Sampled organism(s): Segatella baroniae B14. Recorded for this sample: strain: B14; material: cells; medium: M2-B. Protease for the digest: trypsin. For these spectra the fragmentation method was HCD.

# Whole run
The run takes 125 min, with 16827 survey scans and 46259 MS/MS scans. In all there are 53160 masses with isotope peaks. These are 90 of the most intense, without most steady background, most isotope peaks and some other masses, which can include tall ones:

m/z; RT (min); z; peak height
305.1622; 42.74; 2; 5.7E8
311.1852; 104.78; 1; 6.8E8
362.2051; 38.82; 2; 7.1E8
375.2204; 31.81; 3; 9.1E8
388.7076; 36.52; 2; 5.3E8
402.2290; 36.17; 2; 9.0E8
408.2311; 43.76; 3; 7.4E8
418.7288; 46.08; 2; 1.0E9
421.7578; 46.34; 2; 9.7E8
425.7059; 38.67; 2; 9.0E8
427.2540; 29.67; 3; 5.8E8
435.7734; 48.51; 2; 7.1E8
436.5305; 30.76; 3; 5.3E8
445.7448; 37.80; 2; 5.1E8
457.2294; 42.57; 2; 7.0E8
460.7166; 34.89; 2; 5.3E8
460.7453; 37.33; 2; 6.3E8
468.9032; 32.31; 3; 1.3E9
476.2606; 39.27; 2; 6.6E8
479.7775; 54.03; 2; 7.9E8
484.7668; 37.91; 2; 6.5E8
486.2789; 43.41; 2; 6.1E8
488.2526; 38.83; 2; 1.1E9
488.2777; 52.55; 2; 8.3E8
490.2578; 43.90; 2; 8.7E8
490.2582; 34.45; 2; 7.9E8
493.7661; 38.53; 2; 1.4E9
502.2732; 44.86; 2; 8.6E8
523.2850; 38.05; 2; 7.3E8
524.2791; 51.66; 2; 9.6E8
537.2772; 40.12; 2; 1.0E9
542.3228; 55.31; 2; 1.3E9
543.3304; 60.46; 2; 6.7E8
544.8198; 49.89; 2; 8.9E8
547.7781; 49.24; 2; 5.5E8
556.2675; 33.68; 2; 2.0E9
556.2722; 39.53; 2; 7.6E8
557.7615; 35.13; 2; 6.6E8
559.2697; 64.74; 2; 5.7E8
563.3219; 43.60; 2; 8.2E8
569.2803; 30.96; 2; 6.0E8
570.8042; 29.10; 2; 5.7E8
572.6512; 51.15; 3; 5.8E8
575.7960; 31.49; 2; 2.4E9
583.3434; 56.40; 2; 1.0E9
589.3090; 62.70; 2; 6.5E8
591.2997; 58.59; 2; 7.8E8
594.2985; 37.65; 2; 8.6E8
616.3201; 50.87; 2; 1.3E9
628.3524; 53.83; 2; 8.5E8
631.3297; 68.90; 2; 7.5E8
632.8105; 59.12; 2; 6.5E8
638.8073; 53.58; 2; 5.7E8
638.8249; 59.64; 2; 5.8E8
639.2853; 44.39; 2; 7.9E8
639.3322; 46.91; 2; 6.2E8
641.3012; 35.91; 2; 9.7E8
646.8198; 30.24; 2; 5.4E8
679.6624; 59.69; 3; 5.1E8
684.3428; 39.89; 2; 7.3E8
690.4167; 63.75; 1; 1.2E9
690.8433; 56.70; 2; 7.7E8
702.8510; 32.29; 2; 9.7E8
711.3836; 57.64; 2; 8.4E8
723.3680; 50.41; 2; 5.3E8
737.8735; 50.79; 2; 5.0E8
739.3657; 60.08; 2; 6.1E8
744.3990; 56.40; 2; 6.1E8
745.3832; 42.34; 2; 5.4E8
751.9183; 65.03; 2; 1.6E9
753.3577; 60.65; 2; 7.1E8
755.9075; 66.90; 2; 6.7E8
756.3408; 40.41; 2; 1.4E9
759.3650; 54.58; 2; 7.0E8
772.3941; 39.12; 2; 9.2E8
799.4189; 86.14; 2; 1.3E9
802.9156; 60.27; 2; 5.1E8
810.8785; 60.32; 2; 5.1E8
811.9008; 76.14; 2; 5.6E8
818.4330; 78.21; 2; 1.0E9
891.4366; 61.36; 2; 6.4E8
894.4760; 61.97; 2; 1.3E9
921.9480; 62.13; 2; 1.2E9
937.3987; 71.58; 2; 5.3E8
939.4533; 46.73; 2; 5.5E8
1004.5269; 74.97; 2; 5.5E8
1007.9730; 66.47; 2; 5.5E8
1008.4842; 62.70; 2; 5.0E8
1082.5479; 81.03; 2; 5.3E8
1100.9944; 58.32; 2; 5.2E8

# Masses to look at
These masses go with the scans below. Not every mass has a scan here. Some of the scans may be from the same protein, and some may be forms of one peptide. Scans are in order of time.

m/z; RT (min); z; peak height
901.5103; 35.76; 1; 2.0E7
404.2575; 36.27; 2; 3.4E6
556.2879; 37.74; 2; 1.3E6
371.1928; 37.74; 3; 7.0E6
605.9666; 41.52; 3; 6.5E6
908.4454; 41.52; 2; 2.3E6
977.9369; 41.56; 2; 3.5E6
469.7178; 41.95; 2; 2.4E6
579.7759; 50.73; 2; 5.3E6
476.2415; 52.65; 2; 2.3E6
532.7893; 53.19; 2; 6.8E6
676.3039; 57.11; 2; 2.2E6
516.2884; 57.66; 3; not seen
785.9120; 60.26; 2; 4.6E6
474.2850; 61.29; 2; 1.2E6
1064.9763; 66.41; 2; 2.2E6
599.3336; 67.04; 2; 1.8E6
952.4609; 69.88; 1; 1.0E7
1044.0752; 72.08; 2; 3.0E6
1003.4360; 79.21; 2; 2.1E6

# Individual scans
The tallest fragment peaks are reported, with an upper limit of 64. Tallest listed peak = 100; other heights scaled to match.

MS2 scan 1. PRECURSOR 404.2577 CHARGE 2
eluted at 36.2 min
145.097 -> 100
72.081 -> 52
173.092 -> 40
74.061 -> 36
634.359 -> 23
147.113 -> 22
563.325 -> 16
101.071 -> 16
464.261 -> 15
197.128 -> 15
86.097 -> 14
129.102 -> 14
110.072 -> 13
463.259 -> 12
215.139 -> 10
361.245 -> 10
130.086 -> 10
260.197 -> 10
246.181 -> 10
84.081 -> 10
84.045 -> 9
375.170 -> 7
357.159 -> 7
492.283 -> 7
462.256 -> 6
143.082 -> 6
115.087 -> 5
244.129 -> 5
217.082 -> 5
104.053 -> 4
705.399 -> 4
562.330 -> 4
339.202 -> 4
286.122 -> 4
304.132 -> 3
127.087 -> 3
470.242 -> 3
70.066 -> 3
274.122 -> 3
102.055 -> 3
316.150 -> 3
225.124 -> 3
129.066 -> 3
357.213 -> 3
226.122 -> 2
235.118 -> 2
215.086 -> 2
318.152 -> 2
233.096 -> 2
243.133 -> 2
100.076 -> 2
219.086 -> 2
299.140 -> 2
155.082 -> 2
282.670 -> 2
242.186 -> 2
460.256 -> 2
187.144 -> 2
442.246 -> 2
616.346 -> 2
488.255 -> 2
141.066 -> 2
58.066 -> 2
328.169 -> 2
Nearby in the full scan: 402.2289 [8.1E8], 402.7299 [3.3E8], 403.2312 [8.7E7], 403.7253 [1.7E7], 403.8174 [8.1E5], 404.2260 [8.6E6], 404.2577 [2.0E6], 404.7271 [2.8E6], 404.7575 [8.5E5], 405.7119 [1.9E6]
Fragment matches:
mz,ion
147.113,y1+
246.181,y2+
235.118,b2+
562.330,b5+
129.102,y1-H2O+
130.086,y1-NH3+
70.066,imm P
72.081,imm V
74.061,imm T
84.081,imm K-NH3
86.097,imm L/I
110.072,imm H
Interpretation: HPLTLVK - likely
From: Phenylalanine--tRNA ligase alpha subunit (pheS, D8DZF9, Segatella baroniae), if the peptide is right

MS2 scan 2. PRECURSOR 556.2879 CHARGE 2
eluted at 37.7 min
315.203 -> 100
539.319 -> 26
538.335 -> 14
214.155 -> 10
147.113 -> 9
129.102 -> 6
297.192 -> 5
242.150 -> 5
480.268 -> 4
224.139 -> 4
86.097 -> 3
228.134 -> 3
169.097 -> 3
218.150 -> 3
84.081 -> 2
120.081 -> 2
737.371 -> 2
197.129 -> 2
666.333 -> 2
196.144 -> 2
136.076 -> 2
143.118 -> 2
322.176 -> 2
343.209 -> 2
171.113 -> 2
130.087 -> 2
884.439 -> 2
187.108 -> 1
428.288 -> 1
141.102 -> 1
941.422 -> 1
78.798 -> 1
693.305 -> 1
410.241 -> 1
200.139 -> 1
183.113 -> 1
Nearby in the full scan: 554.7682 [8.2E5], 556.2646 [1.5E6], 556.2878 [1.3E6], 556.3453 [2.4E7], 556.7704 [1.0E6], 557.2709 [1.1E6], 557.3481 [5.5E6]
Fragment matches:
mz,ion
343.209,y3+
480.268,y4+
666.333,y6+
737.371,y7+
884.439,y8+
228.134,b2+
200.139,a2+
86.097,imm L/I
120.081,imm F
Interpretation: LNFAADHPAR - very likely
From: Phenylalanine--tRNA ligase alpha subunit (pheS, D8DZF9, Segatella baroniae)

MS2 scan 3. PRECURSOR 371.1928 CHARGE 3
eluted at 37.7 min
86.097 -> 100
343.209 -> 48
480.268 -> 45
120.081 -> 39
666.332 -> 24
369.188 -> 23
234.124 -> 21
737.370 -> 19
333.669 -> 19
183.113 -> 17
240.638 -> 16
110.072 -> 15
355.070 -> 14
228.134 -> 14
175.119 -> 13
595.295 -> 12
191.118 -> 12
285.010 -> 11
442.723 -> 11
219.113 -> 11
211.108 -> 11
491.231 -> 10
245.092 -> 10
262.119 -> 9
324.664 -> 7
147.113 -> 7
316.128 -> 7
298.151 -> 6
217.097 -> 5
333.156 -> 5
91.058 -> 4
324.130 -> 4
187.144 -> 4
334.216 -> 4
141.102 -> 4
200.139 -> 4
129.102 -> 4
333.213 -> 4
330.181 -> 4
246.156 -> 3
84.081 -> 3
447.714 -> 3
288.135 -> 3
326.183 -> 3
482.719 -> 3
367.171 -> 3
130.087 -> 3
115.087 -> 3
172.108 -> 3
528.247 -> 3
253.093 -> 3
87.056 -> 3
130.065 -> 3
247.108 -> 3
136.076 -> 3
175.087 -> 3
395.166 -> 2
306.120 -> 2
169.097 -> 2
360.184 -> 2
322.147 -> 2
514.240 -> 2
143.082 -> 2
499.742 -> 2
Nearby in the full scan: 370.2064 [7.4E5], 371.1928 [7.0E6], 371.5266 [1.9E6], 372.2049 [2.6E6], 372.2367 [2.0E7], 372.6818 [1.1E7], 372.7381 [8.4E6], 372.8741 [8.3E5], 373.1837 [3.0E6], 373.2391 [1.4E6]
Same neutral mass as scan 2, in a different charge state and at about the same time. Recurring here: that scan's b2+, y3+, y4+, y6+ and y7+.
Fragment matches:
mz,ion
175.119,y1+
246.156,y2+
343.209,y3+
172.108,y3++
480.268,y4+
240.638,y4++
595.295,y5+
298.151,y5++
666.332,y6+
333.669,y6++
737.370,y7+
369.188,y7++
442.723,y8++
499.742,y9++
228.134,b2+
326.183,y3-NH3+
324.664,y6-H2O++
360.184,y7-H2O++
491.231,y9-NH3++
211.108,b2-NH3+
200.139,a2+
115.087,internal AA-CO
141.102,internal PA-CO
143.082,internal AA
169.097,internal PA
191.118,internal FA-CO
219.113,internal FA
234.124,internal NF-CO
253.093,internal DH
262.119,internal NF
324.130,internal ADH
333.156,internal NFA
395.166,internal AADH
86.097,imm L/I
87.056,imm N
110.072,imm H
120.081,imm F
Interpretation: LNFAADHPAR - near certain
From: Phenylalanine--tRNA ligase alpha subunit (pheS, D8DZF9, Segatella baroniae)

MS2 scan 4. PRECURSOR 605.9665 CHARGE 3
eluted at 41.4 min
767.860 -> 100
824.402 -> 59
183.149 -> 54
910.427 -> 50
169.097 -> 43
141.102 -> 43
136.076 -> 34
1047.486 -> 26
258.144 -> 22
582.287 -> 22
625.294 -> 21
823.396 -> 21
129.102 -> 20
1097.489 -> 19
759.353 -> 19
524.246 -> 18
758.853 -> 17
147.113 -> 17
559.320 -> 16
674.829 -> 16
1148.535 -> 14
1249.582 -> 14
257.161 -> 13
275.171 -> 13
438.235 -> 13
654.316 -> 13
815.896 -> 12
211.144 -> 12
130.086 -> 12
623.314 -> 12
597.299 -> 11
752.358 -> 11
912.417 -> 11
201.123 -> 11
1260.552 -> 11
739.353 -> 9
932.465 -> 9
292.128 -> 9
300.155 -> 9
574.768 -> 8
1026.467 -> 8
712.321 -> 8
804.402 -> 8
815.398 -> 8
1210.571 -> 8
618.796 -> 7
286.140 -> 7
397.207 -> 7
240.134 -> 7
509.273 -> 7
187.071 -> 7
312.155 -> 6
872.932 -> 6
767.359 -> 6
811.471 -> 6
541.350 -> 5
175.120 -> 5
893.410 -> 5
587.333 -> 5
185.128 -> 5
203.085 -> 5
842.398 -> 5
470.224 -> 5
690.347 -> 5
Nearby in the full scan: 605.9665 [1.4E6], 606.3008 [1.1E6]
Fragment matches:
mz,ion
147.113,y1+
275.171,y2+
438.235,y3+
509.273,y4+
623.314,y5+
752.358,y6+
823.396,y7+
910.427,y8+
1047.486,y9+
524.246,y9++
1148.535,y10+
574.768,y10++
1249.582,y11+
625.294,y11++
674.829,y12++
739.353,y13++
767.860,y14++
824.402,y15++
872.932,y16++
582.287,y16+++
169.097,b2+
597.299,b12++
654.316,b13++
129.102,y1-H2O+
130.086,y1-NH3+
257.161,y2-H2O+
258.144,y2-NH3+
758.853,y14-H2O++
759.353,y14-NH3++
815.398,y15-H2O++
815.896,y15-NH3++
141.102,a2+
183.149,internal PI-CO
187.071,internal GE
201.123,internal VT
211.144,internal PI
286.140,internal GEV
292.128,internal YQ
300.155,internal IGE
397.207,internal PIGE
136.076,imm Y
Interpretation: APIGEVTTHSAENAYQK - near certain
From: Pectate lyase (PBR_0608, D8DZK2, Segatella baroniae)

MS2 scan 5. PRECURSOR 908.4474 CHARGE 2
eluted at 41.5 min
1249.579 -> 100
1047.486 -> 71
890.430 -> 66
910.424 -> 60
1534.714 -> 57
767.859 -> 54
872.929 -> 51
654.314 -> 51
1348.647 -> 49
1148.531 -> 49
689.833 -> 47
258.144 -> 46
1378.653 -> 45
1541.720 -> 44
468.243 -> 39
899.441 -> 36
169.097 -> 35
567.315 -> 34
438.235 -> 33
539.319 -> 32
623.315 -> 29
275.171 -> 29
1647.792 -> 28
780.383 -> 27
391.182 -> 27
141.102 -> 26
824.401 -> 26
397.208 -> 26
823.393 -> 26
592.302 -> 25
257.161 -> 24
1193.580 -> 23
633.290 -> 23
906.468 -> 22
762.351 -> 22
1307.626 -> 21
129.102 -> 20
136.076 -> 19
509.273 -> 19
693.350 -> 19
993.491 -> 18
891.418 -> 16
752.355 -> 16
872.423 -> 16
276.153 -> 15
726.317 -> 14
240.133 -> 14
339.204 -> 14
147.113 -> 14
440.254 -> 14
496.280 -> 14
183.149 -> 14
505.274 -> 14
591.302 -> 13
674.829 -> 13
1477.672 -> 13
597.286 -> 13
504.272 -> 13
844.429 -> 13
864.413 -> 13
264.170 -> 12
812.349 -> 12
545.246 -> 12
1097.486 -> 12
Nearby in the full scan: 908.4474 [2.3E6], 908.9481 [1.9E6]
Same neutral mass as scan 4, at another charge and at about the same time. Recurring here: that scan's y8+, y9+, y10+, y11+, y12++, y14++, y15++ and y16++.
Fragment matches:
mz,ion
147.113,y1+
275.171,y2+
438.235,y3+
509.273,y4+
623.315,y5+
752.355,y6+
823.393,y7+
910.424,y8+
1047.486,y9+
1148.531,y10+
1249.579,y11+
1348.647,y12+
674.829,y12++
1534.714,y14+
767.859,y14++
1647.792,y15+
824.401,y15++
872.929,y16++
169.097,b2+
339.204,b4+
468.243,b5+
567.315,b6+
906.468,b9+
993.491,b10+
1193.580,b12+
1307.626,b13+
654.314,b13++
1378.653,b14+
689.833,b14++
1541.720,b15+
129.102,y1-H2O+
257.161,y2-H2O+
258.144,y2-NH3+
864.413,y16-NH3++
264.170,b3-H2O+
141.102,a2+
539.319,a6+
899.441,precursor-H2O++
397.208,internal PIGE
136.076,imm Y
Interpretation: APIGEVTTHSAENAYQK - near certain
From: Pectate lyase (PBR_0608, D8DZK2, Segatella baroniae)

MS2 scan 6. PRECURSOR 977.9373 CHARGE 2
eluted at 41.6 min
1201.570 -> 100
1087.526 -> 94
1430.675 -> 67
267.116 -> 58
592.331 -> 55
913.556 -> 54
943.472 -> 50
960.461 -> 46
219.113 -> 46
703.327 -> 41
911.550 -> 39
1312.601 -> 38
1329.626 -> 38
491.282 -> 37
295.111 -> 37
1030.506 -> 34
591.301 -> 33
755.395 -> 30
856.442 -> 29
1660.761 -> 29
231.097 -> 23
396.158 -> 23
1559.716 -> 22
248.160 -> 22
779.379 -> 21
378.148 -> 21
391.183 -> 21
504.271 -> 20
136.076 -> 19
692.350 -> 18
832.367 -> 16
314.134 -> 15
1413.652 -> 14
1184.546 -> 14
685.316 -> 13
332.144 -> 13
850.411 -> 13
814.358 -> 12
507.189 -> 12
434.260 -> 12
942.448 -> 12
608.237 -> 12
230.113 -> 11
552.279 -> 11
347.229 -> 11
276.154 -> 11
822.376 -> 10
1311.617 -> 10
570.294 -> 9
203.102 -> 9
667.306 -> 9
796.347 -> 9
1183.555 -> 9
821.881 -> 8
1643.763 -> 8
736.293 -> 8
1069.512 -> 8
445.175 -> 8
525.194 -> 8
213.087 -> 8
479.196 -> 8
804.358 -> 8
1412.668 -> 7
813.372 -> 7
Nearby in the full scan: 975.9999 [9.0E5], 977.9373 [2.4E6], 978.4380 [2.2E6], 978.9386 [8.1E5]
Fragment matches:
mz,ion
248.160,y2+
347.229,y3+
434.260,y4+
491.282,y5+
592.331,y6+
755.395,y7+
856.442,y8+
943.472,y9+
1030.506,y10+
1087.526,y11+
1201.570,y12+
1329.626,y13+
1430.675,y14+
1559.716,y15+
1660.761,y16+
295.111,b2+
396.158,b3+
1069.512,y11-H2O+
1183.555,y12-H2O+
1184.546,y12-NH3+
1311.617,y13-H2O+
1312.601,y13-NH3+
1412.668,y14-H2O+
1413.652,y14-NH3+
821.881,y16-H2O++
822.376,y16-NH3++
378.148,b3-H2O+
507.189,b4-H2O+
608.237,b5-H2O+
736.293,b6-H2O+
267.116,a2+
203.102,internal TE-CO
213.087,internal TE-H2O
230.113,internal TQ
231.097,internal TE
314.134,internal TET-H2O
332.144,internal TET
136.076,imm Y
Interpretation: YMTETQNGSSTYTGSVTK - near certain
From: Pectate lyase (PBR_0608, D8DZK2, Segatella baroniae)

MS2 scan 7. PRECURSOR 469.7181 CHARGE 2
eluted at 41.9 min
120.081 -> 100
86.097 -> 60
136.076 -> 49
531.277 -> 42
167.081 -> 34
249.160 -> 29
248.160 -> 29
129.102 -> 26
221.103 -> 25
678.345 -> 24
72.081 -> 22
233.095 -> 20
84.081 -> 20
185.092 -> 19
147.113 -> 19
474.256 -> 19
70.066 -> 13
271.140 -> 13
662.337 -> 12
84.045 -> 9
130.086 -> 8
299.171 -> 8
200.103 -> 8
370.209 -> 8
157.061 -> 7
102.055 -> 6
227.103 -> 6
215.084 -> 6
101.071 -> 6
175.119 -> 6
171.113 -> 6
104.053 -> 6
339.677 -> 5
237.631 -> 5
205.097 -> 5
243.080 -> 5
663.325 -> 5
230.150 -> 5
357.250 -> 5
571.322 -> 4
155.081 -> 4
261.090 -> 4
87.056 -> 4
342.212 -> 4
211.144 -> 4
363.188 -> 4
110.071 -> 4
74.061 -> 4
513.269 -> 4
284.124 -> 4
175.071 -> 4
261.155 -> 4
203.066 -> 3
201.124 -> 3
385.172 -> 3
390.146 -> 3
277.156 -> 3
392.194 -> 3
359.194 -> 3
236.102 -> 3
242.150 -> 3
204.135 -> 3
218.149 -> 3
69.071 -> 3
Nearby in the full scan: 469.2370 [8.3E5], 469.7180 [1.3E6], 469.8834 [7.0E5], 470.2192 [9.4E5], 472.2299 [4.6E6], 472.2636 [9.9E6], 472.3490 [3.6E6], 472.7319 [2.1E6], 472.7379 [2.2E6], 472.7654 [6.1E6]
Fragment matches:
mz,ion
147.113,y1+
248.160,y2+
474.256,y4+
237.631,y4++
531.277,y5+
678.345,y6+
339.677,y6++
261.090,b2+
129.102,y1-H2O+
130.086,y1-NH3+
230.150,y2-H2O+
359.194,y3-H2O+
513.269,y5-H2O+
243.080,b2-H2O+
390.146,b3-H2O+
102.055,a1+
233.095,a2+
155.081,internal GP
205.097,internal FG
227.103,internal PE
284.124,internal GPE
385.172,internal GPET
70.066,imm P
74.061,imm T
84.045,imm E-H2O
84.081,imm K-NH3
104.053,imm M
120.081,imm F
Interpretation: EMFGPETK - near certain
From: Phenylalanine--tRNA ligase alpha subunit (pheS, D8DZF9, Segatella baroniae)

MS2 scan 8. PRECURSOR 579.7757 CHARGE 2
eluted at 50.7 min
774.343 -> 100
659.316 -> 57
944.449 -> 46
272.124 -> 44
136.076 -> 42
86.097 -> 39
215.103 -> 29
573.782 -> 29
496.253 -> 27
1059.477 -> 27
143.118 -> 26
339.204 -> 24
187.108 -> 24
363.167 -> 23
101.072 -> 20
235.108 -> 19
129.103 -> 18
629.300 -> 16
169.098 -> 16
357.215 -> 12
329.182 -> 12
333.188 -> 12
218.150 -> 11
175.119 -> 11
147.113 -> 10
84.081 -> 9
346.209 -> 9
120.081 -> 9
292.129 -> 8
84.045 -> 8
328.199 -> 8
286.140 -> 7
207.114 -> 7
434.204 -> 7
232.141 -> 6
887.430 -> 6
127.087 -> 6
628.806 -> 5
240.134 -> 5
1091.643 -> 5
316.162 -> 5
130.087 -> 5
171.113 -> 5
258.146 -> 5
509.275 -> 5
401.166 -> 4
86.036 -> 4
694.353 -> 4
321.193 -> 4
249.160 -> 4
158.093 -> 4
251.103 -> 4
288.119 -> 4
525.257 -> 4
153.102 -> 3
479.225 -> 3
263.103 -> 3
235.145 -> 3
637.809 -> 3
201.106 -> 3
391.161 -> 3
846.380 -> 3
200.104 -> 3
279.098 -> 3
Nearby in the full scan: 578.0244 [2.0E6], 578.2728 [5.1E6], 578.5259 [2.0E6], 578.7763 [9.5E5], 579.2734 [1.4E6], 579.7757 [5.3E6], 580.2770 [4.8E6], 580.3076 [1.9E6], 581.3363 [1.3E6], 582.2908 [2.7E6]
Fragment matches:
mz,ion
175.119,y1+
232.141,y2+
333.188,y3+
496.253,y4+
659.316,y5+
774.343,y6+
887.430,y7+
944.449,y8+
1059.477,y9+
215.103,b2+
272.124,b3+
158.093,y1-NH3+
316.162,y3-NH3+
479.225,y4-NH3+
187.108,a2+
143.118,internal GI-CO
171.113,internal GI
251.103,internal DY-CO
279.098,internal DY
286.140,internal DGI
401.166,internal DGID
86.097,imm L/I
136.076,imm Y
Interpretation: VDGIDYYTGR - near certain
From: Pectate lyase (PBR_0608, D8DZK2, Segatella baroniae)

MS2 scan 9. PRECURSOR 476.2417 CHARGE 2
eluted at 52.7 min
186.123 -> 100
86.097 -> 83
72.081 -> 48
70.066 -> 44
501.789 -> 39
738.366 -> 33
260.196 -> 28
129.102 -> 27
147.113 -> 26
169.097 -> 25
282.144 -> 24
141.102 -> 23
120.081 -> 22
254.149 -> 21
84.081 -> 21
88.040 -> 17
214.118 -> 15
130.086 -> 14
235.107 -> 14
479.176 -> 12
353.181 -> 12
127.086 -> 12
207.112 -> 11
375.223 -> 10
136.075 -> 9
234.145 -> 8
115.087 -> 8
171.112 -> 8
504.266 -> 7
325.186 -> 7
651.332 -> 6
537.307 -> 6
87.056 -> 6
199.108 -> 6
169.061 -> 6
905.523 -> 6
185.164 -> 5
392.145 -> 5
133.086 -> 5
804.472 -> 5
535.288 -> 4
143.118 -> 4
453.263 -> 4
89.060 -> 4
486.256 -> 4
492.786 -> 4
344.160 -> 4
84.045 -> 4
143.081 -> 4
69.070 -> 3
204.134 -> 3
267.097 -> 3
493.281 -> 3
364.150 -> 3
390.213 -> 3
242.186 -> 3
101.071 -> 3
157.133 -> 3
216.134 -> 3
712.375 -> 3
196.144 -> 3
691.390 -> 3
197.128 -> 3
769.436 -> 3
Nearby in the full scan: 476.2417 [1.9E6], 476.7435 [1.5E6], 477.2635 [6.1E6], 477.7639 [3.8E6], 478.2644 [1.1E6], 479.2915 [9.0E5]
Fragment matches:
mz,ion
147.113,y1+
260.196,y2+
375.223,y3+
504.266,y4+
651.332,y5+
738.366,y6+
214.118,b2+
129.102,y1-H2O+
130.086,y1-NH3+
242.186,y2-H2O+
486.256,y4-H2O+
87.056,a1+
186.123,a2+
207.112,internal SF-CO
235.107,internal SF
364.150,internal SFE
392.145,internal FED
479.176,internal SFED
72.081,imm V
84.045,imm E-H2O
84.081,imm K-NH3
86.097,imm L/I
88.040,imm D
120.081,imm F
Interpretation: NVSFEDLK - near certain
From: Phenylalanine--tRNA ligase alpha subunit (pheS, D8DZF9, Segatella baroniae)

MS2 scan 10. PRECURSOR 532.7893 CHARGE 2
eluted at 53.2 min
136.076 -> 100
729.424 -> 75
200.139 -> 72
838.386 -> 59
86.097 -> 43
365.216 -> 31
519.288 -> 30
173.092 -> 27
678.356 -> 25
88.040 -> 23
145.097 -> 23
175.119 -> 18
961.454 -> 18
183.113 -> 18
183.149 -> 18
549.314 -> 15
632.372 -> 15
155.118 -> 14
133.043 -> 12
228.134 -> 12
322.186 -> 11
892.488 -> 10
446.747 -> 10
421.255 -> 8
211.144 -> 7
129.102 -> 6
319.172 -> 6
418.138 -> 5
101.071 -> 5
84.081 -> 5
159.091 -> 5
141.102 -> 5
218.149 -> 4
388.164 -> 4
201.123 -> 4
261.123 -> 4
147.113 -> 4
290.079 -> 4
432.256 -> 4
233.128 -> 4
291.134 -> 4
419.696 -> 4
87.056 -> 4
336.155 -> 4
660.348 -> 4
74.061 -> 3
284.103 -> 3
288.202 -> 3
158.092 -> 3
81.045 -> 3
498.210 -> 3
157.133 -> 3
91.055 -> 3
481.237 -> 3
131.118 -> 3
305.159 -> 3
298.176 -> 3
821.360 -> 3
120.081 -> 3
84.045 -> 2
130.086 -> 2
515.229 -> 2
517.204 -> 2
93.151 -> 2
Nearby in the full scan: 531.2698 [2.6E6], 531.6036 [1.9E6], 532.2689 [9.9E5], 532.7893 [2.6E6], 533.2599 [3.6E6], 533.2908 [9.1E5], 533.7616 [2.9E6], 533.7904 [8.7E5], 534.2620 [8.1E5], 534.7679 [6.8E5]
Fragment matches:
mz,ion
175.119,y1+
319.172,y3+
432.256,y4+
519.288,y5+
632.372,y6+
729.424,y7+
365.216,y7++
892.488,y8+
446.747,y8++
173.092,b2+
336.155,b3+
158.092,y1-NH3+
74.061,a1+
145.097,a2+
183.113,internal IS-H2O
183.149,internal PI-CO
201.123,internal IS
211.144,internal PI
233.128,internal YP-CO
261.123,internal YP
298.176,internal PIS
86.097,imm L/I
136.076,imm Y
Interpretation: TAYPISLGSR - near certain
From: Phenylalanine--tRNA ligase alpha subunit (pheS, D8DZF9, Segatella baroniae)

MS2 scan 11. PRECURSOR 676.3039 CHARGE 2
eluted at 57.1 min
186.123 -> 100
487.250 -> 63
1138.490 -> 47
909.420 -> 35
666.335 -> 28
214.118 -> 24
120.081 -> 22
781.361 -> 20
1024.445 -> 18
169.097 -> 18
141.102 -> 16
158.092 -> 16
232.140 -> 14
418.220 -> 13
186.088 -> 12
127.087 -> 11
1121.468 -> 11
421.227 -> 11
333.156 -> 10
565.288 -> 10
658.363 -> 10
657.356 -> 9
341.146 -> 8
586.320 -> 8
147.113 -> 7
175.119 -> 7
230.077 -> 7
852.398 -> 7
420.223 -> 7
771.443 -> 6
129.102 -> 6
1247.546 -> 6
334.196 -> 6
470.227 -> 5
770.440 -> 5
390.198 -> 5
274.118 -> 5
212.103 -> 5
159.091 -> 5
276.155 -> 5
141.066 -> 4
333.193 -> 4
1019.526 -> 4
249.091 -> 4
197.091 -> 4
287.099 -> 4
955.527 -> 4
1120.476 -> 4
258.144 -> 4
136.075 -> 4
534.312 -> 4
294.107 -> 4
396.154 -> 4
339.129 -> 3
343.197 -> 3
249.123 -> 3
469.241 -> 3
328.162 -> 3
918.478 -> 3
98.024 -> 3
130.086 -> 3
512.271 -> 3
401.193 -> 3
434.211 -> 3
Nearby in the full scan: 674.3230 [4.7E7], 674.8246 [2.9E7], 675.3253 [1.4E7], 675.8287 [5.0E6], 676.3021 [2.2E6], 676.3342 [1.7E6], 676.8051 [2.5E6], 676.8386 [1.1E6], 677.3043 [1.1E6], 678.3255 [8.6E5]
Fragment matches:
mz,ion
175.119,y1+
232.140,y2+
418.220,y3+
565.288,y4+
666.335,y5+
781.361,y6+
852.398,y7+
909.420,y8+
1024.445,y9+
1138.490,y10+
214.118,b2+
328.162,b3+
1120.476,b10+
158.092,y1-NH3+
401.193,y3-NH3+
1121.468,y10-NH3+
197.091,b2-NH3+
186.123,a2+
230.077,internal ND
249.123,internal TF
287.099,internal NDG
120.081,imm F
159.091,imm W
Interpretation: NVNDGADTFWGR - near certain
From: Pectate lyase (PBR_0608, D8DZK2, Segatella baroniae)
Probably mixed in: NAFTM[Oxidation]IAVPNEK/2 at m/z 675.84, with y1+ 147.113, b2+ 186.088, y2+ 276.155, b3+ 333.156, y3+ 390.198, y4+ 487.250, y5+ 586.320, y6+ 657.356, y7+ 770.440

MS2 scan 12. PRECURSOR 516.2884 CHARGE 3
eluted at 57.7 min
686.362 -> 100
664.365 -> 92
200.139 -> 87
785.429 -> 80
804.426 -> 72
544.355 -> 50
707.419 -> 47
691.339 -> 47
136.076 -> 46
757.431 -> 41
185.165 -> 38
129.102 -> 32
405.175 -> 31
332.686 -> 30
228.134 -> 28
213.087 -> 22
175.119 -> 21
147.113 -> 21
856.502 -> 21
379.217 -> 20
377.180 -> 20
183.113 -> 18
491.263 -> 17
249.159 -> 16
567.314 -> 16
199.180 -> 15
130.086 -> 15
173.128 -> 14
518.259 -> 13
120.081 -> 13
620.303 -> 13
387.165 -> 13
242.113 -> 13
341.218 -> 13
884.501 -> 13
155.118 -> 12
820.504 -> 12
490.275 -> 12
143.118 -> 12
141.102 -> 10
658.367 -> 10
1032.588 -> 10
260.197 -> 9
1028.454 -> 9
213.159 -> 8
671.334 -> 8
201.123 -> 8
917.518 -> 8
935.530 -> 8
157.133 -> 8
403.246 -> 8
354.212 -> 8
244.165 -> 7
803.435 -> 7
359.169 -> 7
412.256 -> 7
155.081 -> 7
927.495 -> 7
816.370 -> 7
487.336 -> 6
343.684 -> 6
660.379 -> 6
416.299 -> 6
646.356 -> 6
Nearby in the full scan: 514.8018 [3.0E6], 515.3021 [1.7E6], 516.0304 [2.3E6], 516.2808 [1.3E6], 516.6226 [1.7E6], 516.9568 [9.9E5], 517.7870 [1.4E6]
Fragment matches: no assignments
Interpretation: not identified
Several fragments fit a peptide of similar m/z: VINLDKESEPDIYGAIKR/4 at m/z 515.78, with y1+ 175.119, b2+ 213.159, y3+ 416.299, y4+ 487.336, y5+ 544.355, y6+ 707.419, y7+ 820.504, y8+ 935.530, y9+ 1032.588

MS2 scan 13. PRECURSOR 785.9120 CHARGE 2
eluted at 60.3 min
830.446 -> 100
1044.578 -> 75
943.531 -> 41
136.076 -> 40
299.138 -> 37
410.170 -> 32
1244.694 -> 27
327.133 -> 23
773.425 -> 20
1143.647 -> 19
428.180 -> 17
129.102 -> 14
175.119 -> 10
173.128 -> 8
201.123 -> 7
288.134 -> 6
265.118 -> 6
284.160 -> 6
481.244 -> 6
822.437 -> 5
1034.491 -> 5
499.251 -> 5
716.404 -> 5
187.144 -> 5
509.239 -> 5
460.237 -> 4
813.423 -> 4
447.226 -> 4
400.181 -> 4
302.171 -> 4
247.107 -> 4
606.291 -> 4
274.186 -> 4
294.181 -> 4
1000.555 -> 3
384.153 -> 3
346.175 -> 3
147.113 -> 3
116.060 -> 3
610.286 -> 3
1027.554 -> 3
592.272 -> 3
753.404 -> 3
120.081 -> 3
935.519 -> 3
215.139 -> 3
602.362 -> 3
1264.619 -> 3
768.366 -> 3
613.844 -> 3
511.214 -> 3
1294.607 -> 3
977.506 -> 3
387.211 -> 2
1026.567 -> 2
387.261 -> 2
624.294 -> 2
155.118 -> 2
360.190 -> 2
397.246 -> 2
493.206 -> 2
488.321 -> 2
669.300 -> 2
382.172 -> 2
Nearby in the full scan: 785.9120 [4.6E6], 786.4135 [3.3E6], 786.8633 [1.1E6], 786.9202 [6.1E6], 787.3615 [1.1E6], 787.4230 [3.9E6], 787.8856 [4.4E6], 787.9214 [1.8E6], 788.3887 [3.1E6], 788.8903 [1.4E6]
Fragment matches:
mz,ion
175.119,y1+
274.186,y2+
488.321,y4+
602.362,y5+
716.404,y6+
773.425,y7+
830.446,y8+
943.531,y9+
1044.578,y10+
1143.647,y11+
1244.694,y12+
327.133,b2+
428.180,b3+
813.423,y8-NH3+
1026.567,y10-H2O+
1027.554,y10-NH3+
613.844,y12-H2O++
410.170,b3-H2O+
509.239,b4-H2O+
610.286,b5-H2O+
299.138,a2+
173.128,internal TV-CO
187.144,internal TL-CO
201.123,internal TV
215.139,internal TL
247.107,internal YT-H2O
265.118,internal YT
284.160,internal TVT-H2O
302.171,internal TVT
136.076,imm Y
Interpretation: YYTVTLGGNNTIVR - near certain
From: Pectate lyase (PBR_0608, D8DZK2, Segatella baroniae)

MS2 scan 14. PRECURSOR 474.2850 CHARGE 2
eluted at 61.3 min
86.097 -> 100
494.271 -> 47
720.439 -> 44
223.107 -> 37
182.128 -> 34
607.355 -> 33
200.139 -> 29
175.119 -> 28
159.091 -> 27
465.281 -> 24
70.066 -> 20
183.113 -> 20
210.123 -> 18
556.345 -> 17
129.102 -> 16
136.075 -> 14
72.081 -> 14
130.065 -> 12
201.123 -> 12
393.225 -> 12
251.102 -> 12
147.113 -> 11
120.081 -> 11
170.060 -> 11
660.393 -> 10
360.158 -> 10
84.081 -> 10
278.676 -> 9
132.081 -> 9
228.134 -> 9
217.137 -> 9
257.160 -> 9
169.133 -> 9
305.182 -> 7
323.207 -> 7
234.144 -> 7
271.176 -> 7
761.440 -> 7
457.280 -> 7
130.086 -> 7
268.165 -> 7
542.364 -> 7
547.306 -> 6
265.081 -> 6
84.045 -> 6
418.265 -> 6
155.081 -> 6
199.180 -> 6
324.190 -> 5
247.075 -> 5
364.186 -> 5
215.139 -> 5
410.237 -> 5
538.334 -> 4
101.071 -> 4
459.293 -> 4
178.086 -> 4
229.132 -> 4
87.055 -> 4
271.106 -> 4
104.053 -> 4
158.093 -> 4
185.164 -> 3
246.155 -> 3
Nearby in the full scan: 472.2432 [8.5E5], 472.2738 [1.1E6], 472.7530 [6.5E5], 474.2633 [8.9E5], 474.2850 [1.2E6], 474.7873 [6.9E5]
Fragment matches:
mz,ion
175.119,y1+
246.155,y2+
393.225,y3+
494.271,y4+
607.355,y5+
720.439,y6+
228.134,b2+
158.093,y1-NH3+
229.132,y2-NH3+
210.123,b2-H2O+
323.207,b3-H2O+
324.190,b3-NH3+
101.071,a1+
200.139,a2+
465.281,precursor-H2O++
215.139,internal LT
72.081,imm V
84.045,imm Q-NH3
86.097,imm L/I
120.081,imm F
Interpretation: QVLLTFAR - near certain
From: Phenylalanine--tRNA ligase alpha subunit (pheS, D8DZF9, Segatella baroniae)

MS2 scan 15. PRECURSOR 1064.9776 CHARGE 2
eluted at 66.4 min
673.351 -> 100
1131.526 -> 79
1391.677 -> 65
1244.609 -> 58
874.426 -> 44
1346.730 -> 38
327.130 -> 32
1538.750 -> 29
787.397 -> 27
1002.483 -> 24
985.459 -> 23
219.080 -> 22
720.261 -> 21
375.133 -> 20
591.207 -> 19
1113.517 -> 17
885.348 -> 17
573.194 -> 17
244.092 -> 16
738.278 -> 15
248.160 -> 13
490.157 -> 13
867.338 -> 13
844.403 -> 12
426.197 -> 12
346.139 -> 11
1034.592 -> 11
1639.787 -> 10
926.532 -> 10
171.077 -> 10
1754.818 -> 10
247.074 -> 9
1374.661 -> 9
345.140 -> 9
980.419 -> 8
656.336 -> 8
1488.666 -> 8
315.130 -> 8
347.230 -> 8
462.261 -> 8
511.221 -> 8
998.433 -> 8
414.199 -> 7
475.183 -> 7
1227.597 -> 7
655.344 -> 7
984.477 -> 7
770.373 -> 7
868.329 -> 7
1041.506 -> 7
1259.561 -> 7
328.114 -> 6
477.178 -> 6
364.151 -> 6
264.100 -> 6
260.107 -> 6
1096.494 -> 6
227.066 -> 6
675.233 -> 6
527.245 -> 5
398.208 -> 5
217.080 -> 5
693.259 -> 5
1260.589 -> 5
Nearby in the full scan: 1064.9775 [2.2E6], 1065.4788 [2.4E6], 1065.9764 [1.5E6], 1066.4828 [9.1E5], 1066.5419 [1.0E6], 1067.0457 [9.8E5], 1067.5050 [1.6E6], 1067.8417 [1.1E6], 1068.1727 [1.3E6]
Fragment matches:
mz,ion
248.160,y2+
347.230,y3+
462.261,y4+
673.351,y6+
787.397,y7+
874.426,y8+
1002.483,y9+
1131.526,y10+
1244.609,y11+
1391.677,y12+
1538.750,y13+
1639.787,y14+
1754.818,y15+
247.074,b2+
375.133,b3+
490.157,b4+
591.207,b5+
738.278,b6+
885.348,b7+
998.433,b8+
655.344,y6-H2O+
770.373,y7-NH3+
984.477,y9-H2O+
985.459,y9-NH3+
1113.517,y10-H2O+
1227.597,y11-NH3+
1374.661,y12-NH3+
573.194,b5-H2O+
720.261,b6-H2O+
867.338,b7-H2O+
980.419,b8-H2O+
219.080,a2+
217.080,internal DT
244.092,internal QD
260.107,internal MQ
327.130,internal PND
345.140,internal QDT
346.139,internal DTF-H2O
364.151,internal DTF
426.197,internal PNDV
511.221,internal DTFF
527.245,internal PNDVT
Interpretation: DMQDTFFIEQSNPNDVTK - near certain
From: Phenylalanine--tRNA ligase alpha subunit (pheS, D8DZF9, Segatella baroniae)

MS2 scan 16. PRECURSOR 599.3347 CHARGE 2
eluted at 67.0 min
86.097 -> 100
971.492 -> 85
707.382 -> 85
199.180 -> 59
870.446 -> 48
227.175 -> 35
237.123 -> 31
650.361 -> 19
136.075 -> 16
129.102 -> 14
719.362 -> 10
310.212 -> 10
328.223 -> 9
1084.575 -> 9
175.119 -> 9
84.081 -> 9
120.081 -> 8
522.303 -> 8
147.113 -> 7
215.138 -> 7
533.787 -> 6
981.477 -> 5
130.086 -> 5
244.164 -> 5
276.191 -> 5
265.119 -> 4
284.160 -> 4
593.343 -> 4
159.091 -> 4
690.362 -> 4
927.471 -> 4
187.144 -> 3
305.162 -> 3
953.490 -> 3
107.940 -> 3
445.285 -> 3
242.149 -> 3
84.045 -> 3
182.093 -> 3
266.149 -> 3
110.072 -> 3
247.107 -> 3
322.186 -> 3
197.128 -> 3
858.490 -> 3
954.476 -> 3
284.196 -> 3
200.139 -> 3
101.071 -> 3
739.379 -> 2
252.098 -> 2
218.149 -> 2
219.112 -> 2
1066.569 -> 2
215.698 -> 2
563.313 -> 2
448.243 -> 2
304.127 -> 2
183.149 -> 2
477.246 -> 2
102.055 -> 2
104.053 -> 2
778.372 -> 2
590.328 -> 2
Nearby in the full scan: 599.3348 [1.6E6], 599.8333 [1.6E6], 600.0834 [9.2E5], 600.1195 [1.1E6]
Fragment matches:
mz,ion
175.119,y1+
322.186,y2+
522.303,y4+
593.343,y5+
650.361,y6+
707.382,y7+
870.446,y8+
971.492,y9+
1084.575,y10+
227.175,b2+
328.223,b3+
305.162,y2-NH3+
690.362,y7-NH3+
953.490,y9-H2O+
477.246,y9-H2O++
1066.569,y10-H2O+
533.787,y10-H2O++
310.212,b3-H2O+
199.180,a2+
590.328,precursor-H2O++
187.144,internal LT-CO
197.128,internal LT-H2O
215.138,internal LT
237.123,internal TY-CO
247.107,internal TY-H2O
265.119,internal TY
86.097,imm L/I
120.081,imm F
136.075,imm Y
Interpretation: ILTYGGASLFR - near certain
From: Pectate lyase (PBR_0608, D8DZK2, Segatella baroniae)

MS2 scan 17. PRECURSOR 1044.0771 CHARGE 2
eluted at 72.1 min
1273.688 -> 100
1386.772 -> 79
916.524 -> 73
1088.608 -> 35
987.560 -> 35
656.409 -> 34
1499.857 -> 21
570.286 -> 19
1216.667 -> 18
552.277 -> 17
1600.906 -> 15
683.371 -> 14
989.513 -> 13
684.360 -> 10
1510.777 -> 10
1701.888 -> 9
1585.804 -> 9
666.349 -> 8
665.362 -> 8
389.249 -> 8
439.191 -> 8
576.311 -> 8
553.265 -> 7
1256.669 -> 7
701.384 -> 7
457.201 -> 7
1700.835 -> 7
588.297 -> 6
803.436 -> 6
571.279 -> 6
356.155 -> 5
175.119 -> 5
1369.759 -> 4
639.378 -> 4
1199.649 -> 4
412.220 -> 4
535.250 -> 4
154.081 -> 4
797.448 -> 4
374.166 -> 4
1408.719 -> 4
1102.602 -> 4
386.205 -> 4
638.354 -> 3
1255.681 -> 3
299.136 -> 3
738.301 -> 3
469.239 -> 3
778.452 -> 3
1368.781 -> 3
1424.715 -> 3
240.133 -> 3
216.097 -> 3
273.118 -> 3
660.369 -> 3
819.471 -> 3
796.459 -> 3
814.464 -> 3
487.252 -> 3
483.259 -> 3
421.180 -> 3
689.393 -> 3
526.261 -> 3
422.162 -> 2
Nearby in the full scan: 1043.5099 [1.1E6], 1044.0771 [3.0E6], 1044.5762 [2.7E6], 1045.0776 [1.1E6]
Fragment matches:
mz,ion
175.119,y1+
389.249,y3+
656.409,y6+
819.471,y7+
916.524,y8+
987.560,y9+
1088.608,y10+
1216.667,y11+
1273.688,y12+
1386.772,y13+
1499.857,y14+
1600.906,y15+
386.205,b4+
487.252,b5+
588.297,b6+
701.384,b7+
814.464,b8+
639.378,y6-NH3+
1199.649,y11-NH3+
1255.681,y12-H2O+
1256.669,y12-NH3+
469.239,b5-H2O+
570.286,b6-H2O+
683.371,b7-H2O+
684.360,b7-NH3+
796.459,b8-H2O+
1510.777,b15-H2O+
216.097,internal NT
273.118,internal SAN
374.166,internal SANT
Interpretation: ISANTTILGQTAPYPGITLR - near certain
From: Pectate lyase (PBR_0608, D8DZK2, Segatella baroniae)

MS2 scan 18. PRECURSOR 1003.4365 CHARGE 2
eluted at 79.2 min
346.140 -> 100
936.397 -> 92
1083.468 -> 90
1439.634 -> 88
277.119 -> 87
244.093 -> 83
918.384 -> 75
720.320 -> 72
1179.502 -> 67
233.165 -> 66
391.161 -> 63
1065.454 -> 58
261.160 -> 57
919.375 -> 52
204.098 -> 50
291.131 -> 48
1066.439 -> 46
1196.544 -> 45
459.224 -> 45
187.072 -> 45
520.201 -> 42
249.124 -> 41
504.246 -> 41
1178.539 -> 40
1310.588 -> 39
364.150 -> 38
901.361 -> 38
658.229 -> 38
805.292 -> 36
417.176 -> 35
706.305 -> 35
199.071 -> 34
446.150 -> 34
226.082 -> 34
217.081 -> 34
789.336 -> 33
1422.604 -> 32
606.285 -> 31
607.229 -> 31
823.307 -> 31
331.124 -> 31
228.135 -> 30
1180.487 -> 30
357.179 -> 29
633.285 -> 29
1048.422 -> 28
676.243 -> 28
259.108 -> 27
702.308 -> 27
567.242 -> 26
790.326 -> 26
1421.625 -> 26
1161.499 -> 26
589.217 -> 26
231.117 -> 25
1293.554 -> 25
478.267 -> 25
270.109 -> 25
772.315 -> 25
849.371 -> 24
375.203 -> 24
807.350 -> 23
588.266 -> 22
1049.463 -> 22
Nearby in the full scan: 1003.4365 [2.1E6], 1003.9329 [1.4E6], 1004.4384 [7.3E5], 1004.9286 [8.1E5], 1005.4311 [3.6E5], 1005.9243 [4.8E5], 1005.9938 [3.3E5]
Fragment matches:
mz,ion
204.098,y2+
291.131,y3+
567.242,y5+
261.160,b2+
706.305,b6+
807.350,b7+
936.397,b8+
1083.468,b9+
1196.544,b10+
1310.588,b11+
1439.634,b12+
187.072,y2-NH3+
459.224,b4-H2O+
789.336,b7-H2O+
790.326,b7-NH3+
918.384,b8-H2O+
919.375,b8-NH3+
1065.454,b9-H2O+
1066.439,b9-NH3+
1178.539,b10-H2O+
1421.625,b12-H2O+
1422.604,b12-NH3+
233.165,a2+
199.071,internal SE-H2O
217.081,internal SE
226.082,internal EN-H2O
228.135,internal LN
244.093,internal EN
249.124,internal EF-CO
259.108,internal EF-H2O
277.119,internal EF
331.124,internal SEN
346.140,internal FSE-H2O
357.179,internal LNE
364.150,internal FSE
375.203,internal FLN
391.161,internal NEF
446.150,internal SEND
504.246,internal EFLN
520.201,internal NEFE
Interpretation: LFSENDTEFLNEFESAN - near certain
From: Phenylalanine--tRNA ligase alpha subunit (pheS, D8DZF9, Segatella baroniae)

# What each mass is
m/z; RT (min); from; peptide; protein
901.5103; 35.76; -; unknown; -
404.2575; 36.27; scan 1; HPLTLVK (uncertain); pheS, if the peptide is right
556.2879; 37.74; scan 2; LNFAADHPAR; pheS
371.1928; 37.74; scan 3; LNFAADHPAR; pheS
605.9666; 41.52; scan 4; APIGEVTTHSAENAYQK; Pectate lyase (D8DZK2)
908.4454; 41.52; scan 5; APIGEVTTHSAENAYQK; Pectate lyase (D8DZK2)
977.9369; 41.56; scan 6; YMTETQNGSSTYTGSVTK; Pectate lyase (D8DZK2)
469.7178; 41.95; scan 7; EMFGPETK; pheS
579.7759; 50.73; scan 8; VDGIDYYTGR; Pectate lyase (D8DZK2)
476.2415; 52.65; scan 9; NVSFEDLK; pheS
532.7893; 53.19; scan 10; TAYPISLGSR; pheS
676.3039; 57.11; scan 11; NVNDGADTFWGR; Pectate lyase (D8DZK2)
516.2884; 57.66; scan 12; unknown; -
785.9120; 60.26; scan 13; YYTVTLGGNNTIVR; Pectate lyase (D8DZK2)
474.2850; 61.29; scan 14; QVLLTFAR; pheS
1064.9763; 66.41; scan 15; DMQDTFFIEQSNPNDVTK; pheS
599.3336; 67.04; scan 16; ILTYGGASLFR; Pectate lyase (D8DZK2)
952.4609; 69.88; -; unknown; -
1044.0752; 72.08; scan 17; ISANTTILGQTAPYPGITLR; Pectate lyase (D8DZK2)
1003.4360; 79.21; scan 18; LFSENDTEFLNEFESAN; pheS

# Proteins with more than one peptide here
- Scans 2, 3, 7, 9, 10, 14, 15 and 18: 7 peptides of Phenylalanine--tRNA ligase alpha subunit (pheS, D8DZF9, Segatella baroniae). These scans cover residues 93-102, 139-166, 222-245 and 330-346 of its 346 residues. Scan 1 may belong here too.
- Scans 4, 5, 6, 8, 11, 13, 16 and 17: 7 peptides of Pectate lyase (PBR_0608, D8DZK2, Segatella baroniae). These scans cover residues 77-110, 121-132, 372-399, 406-423 and 523-532 of its 784 residues.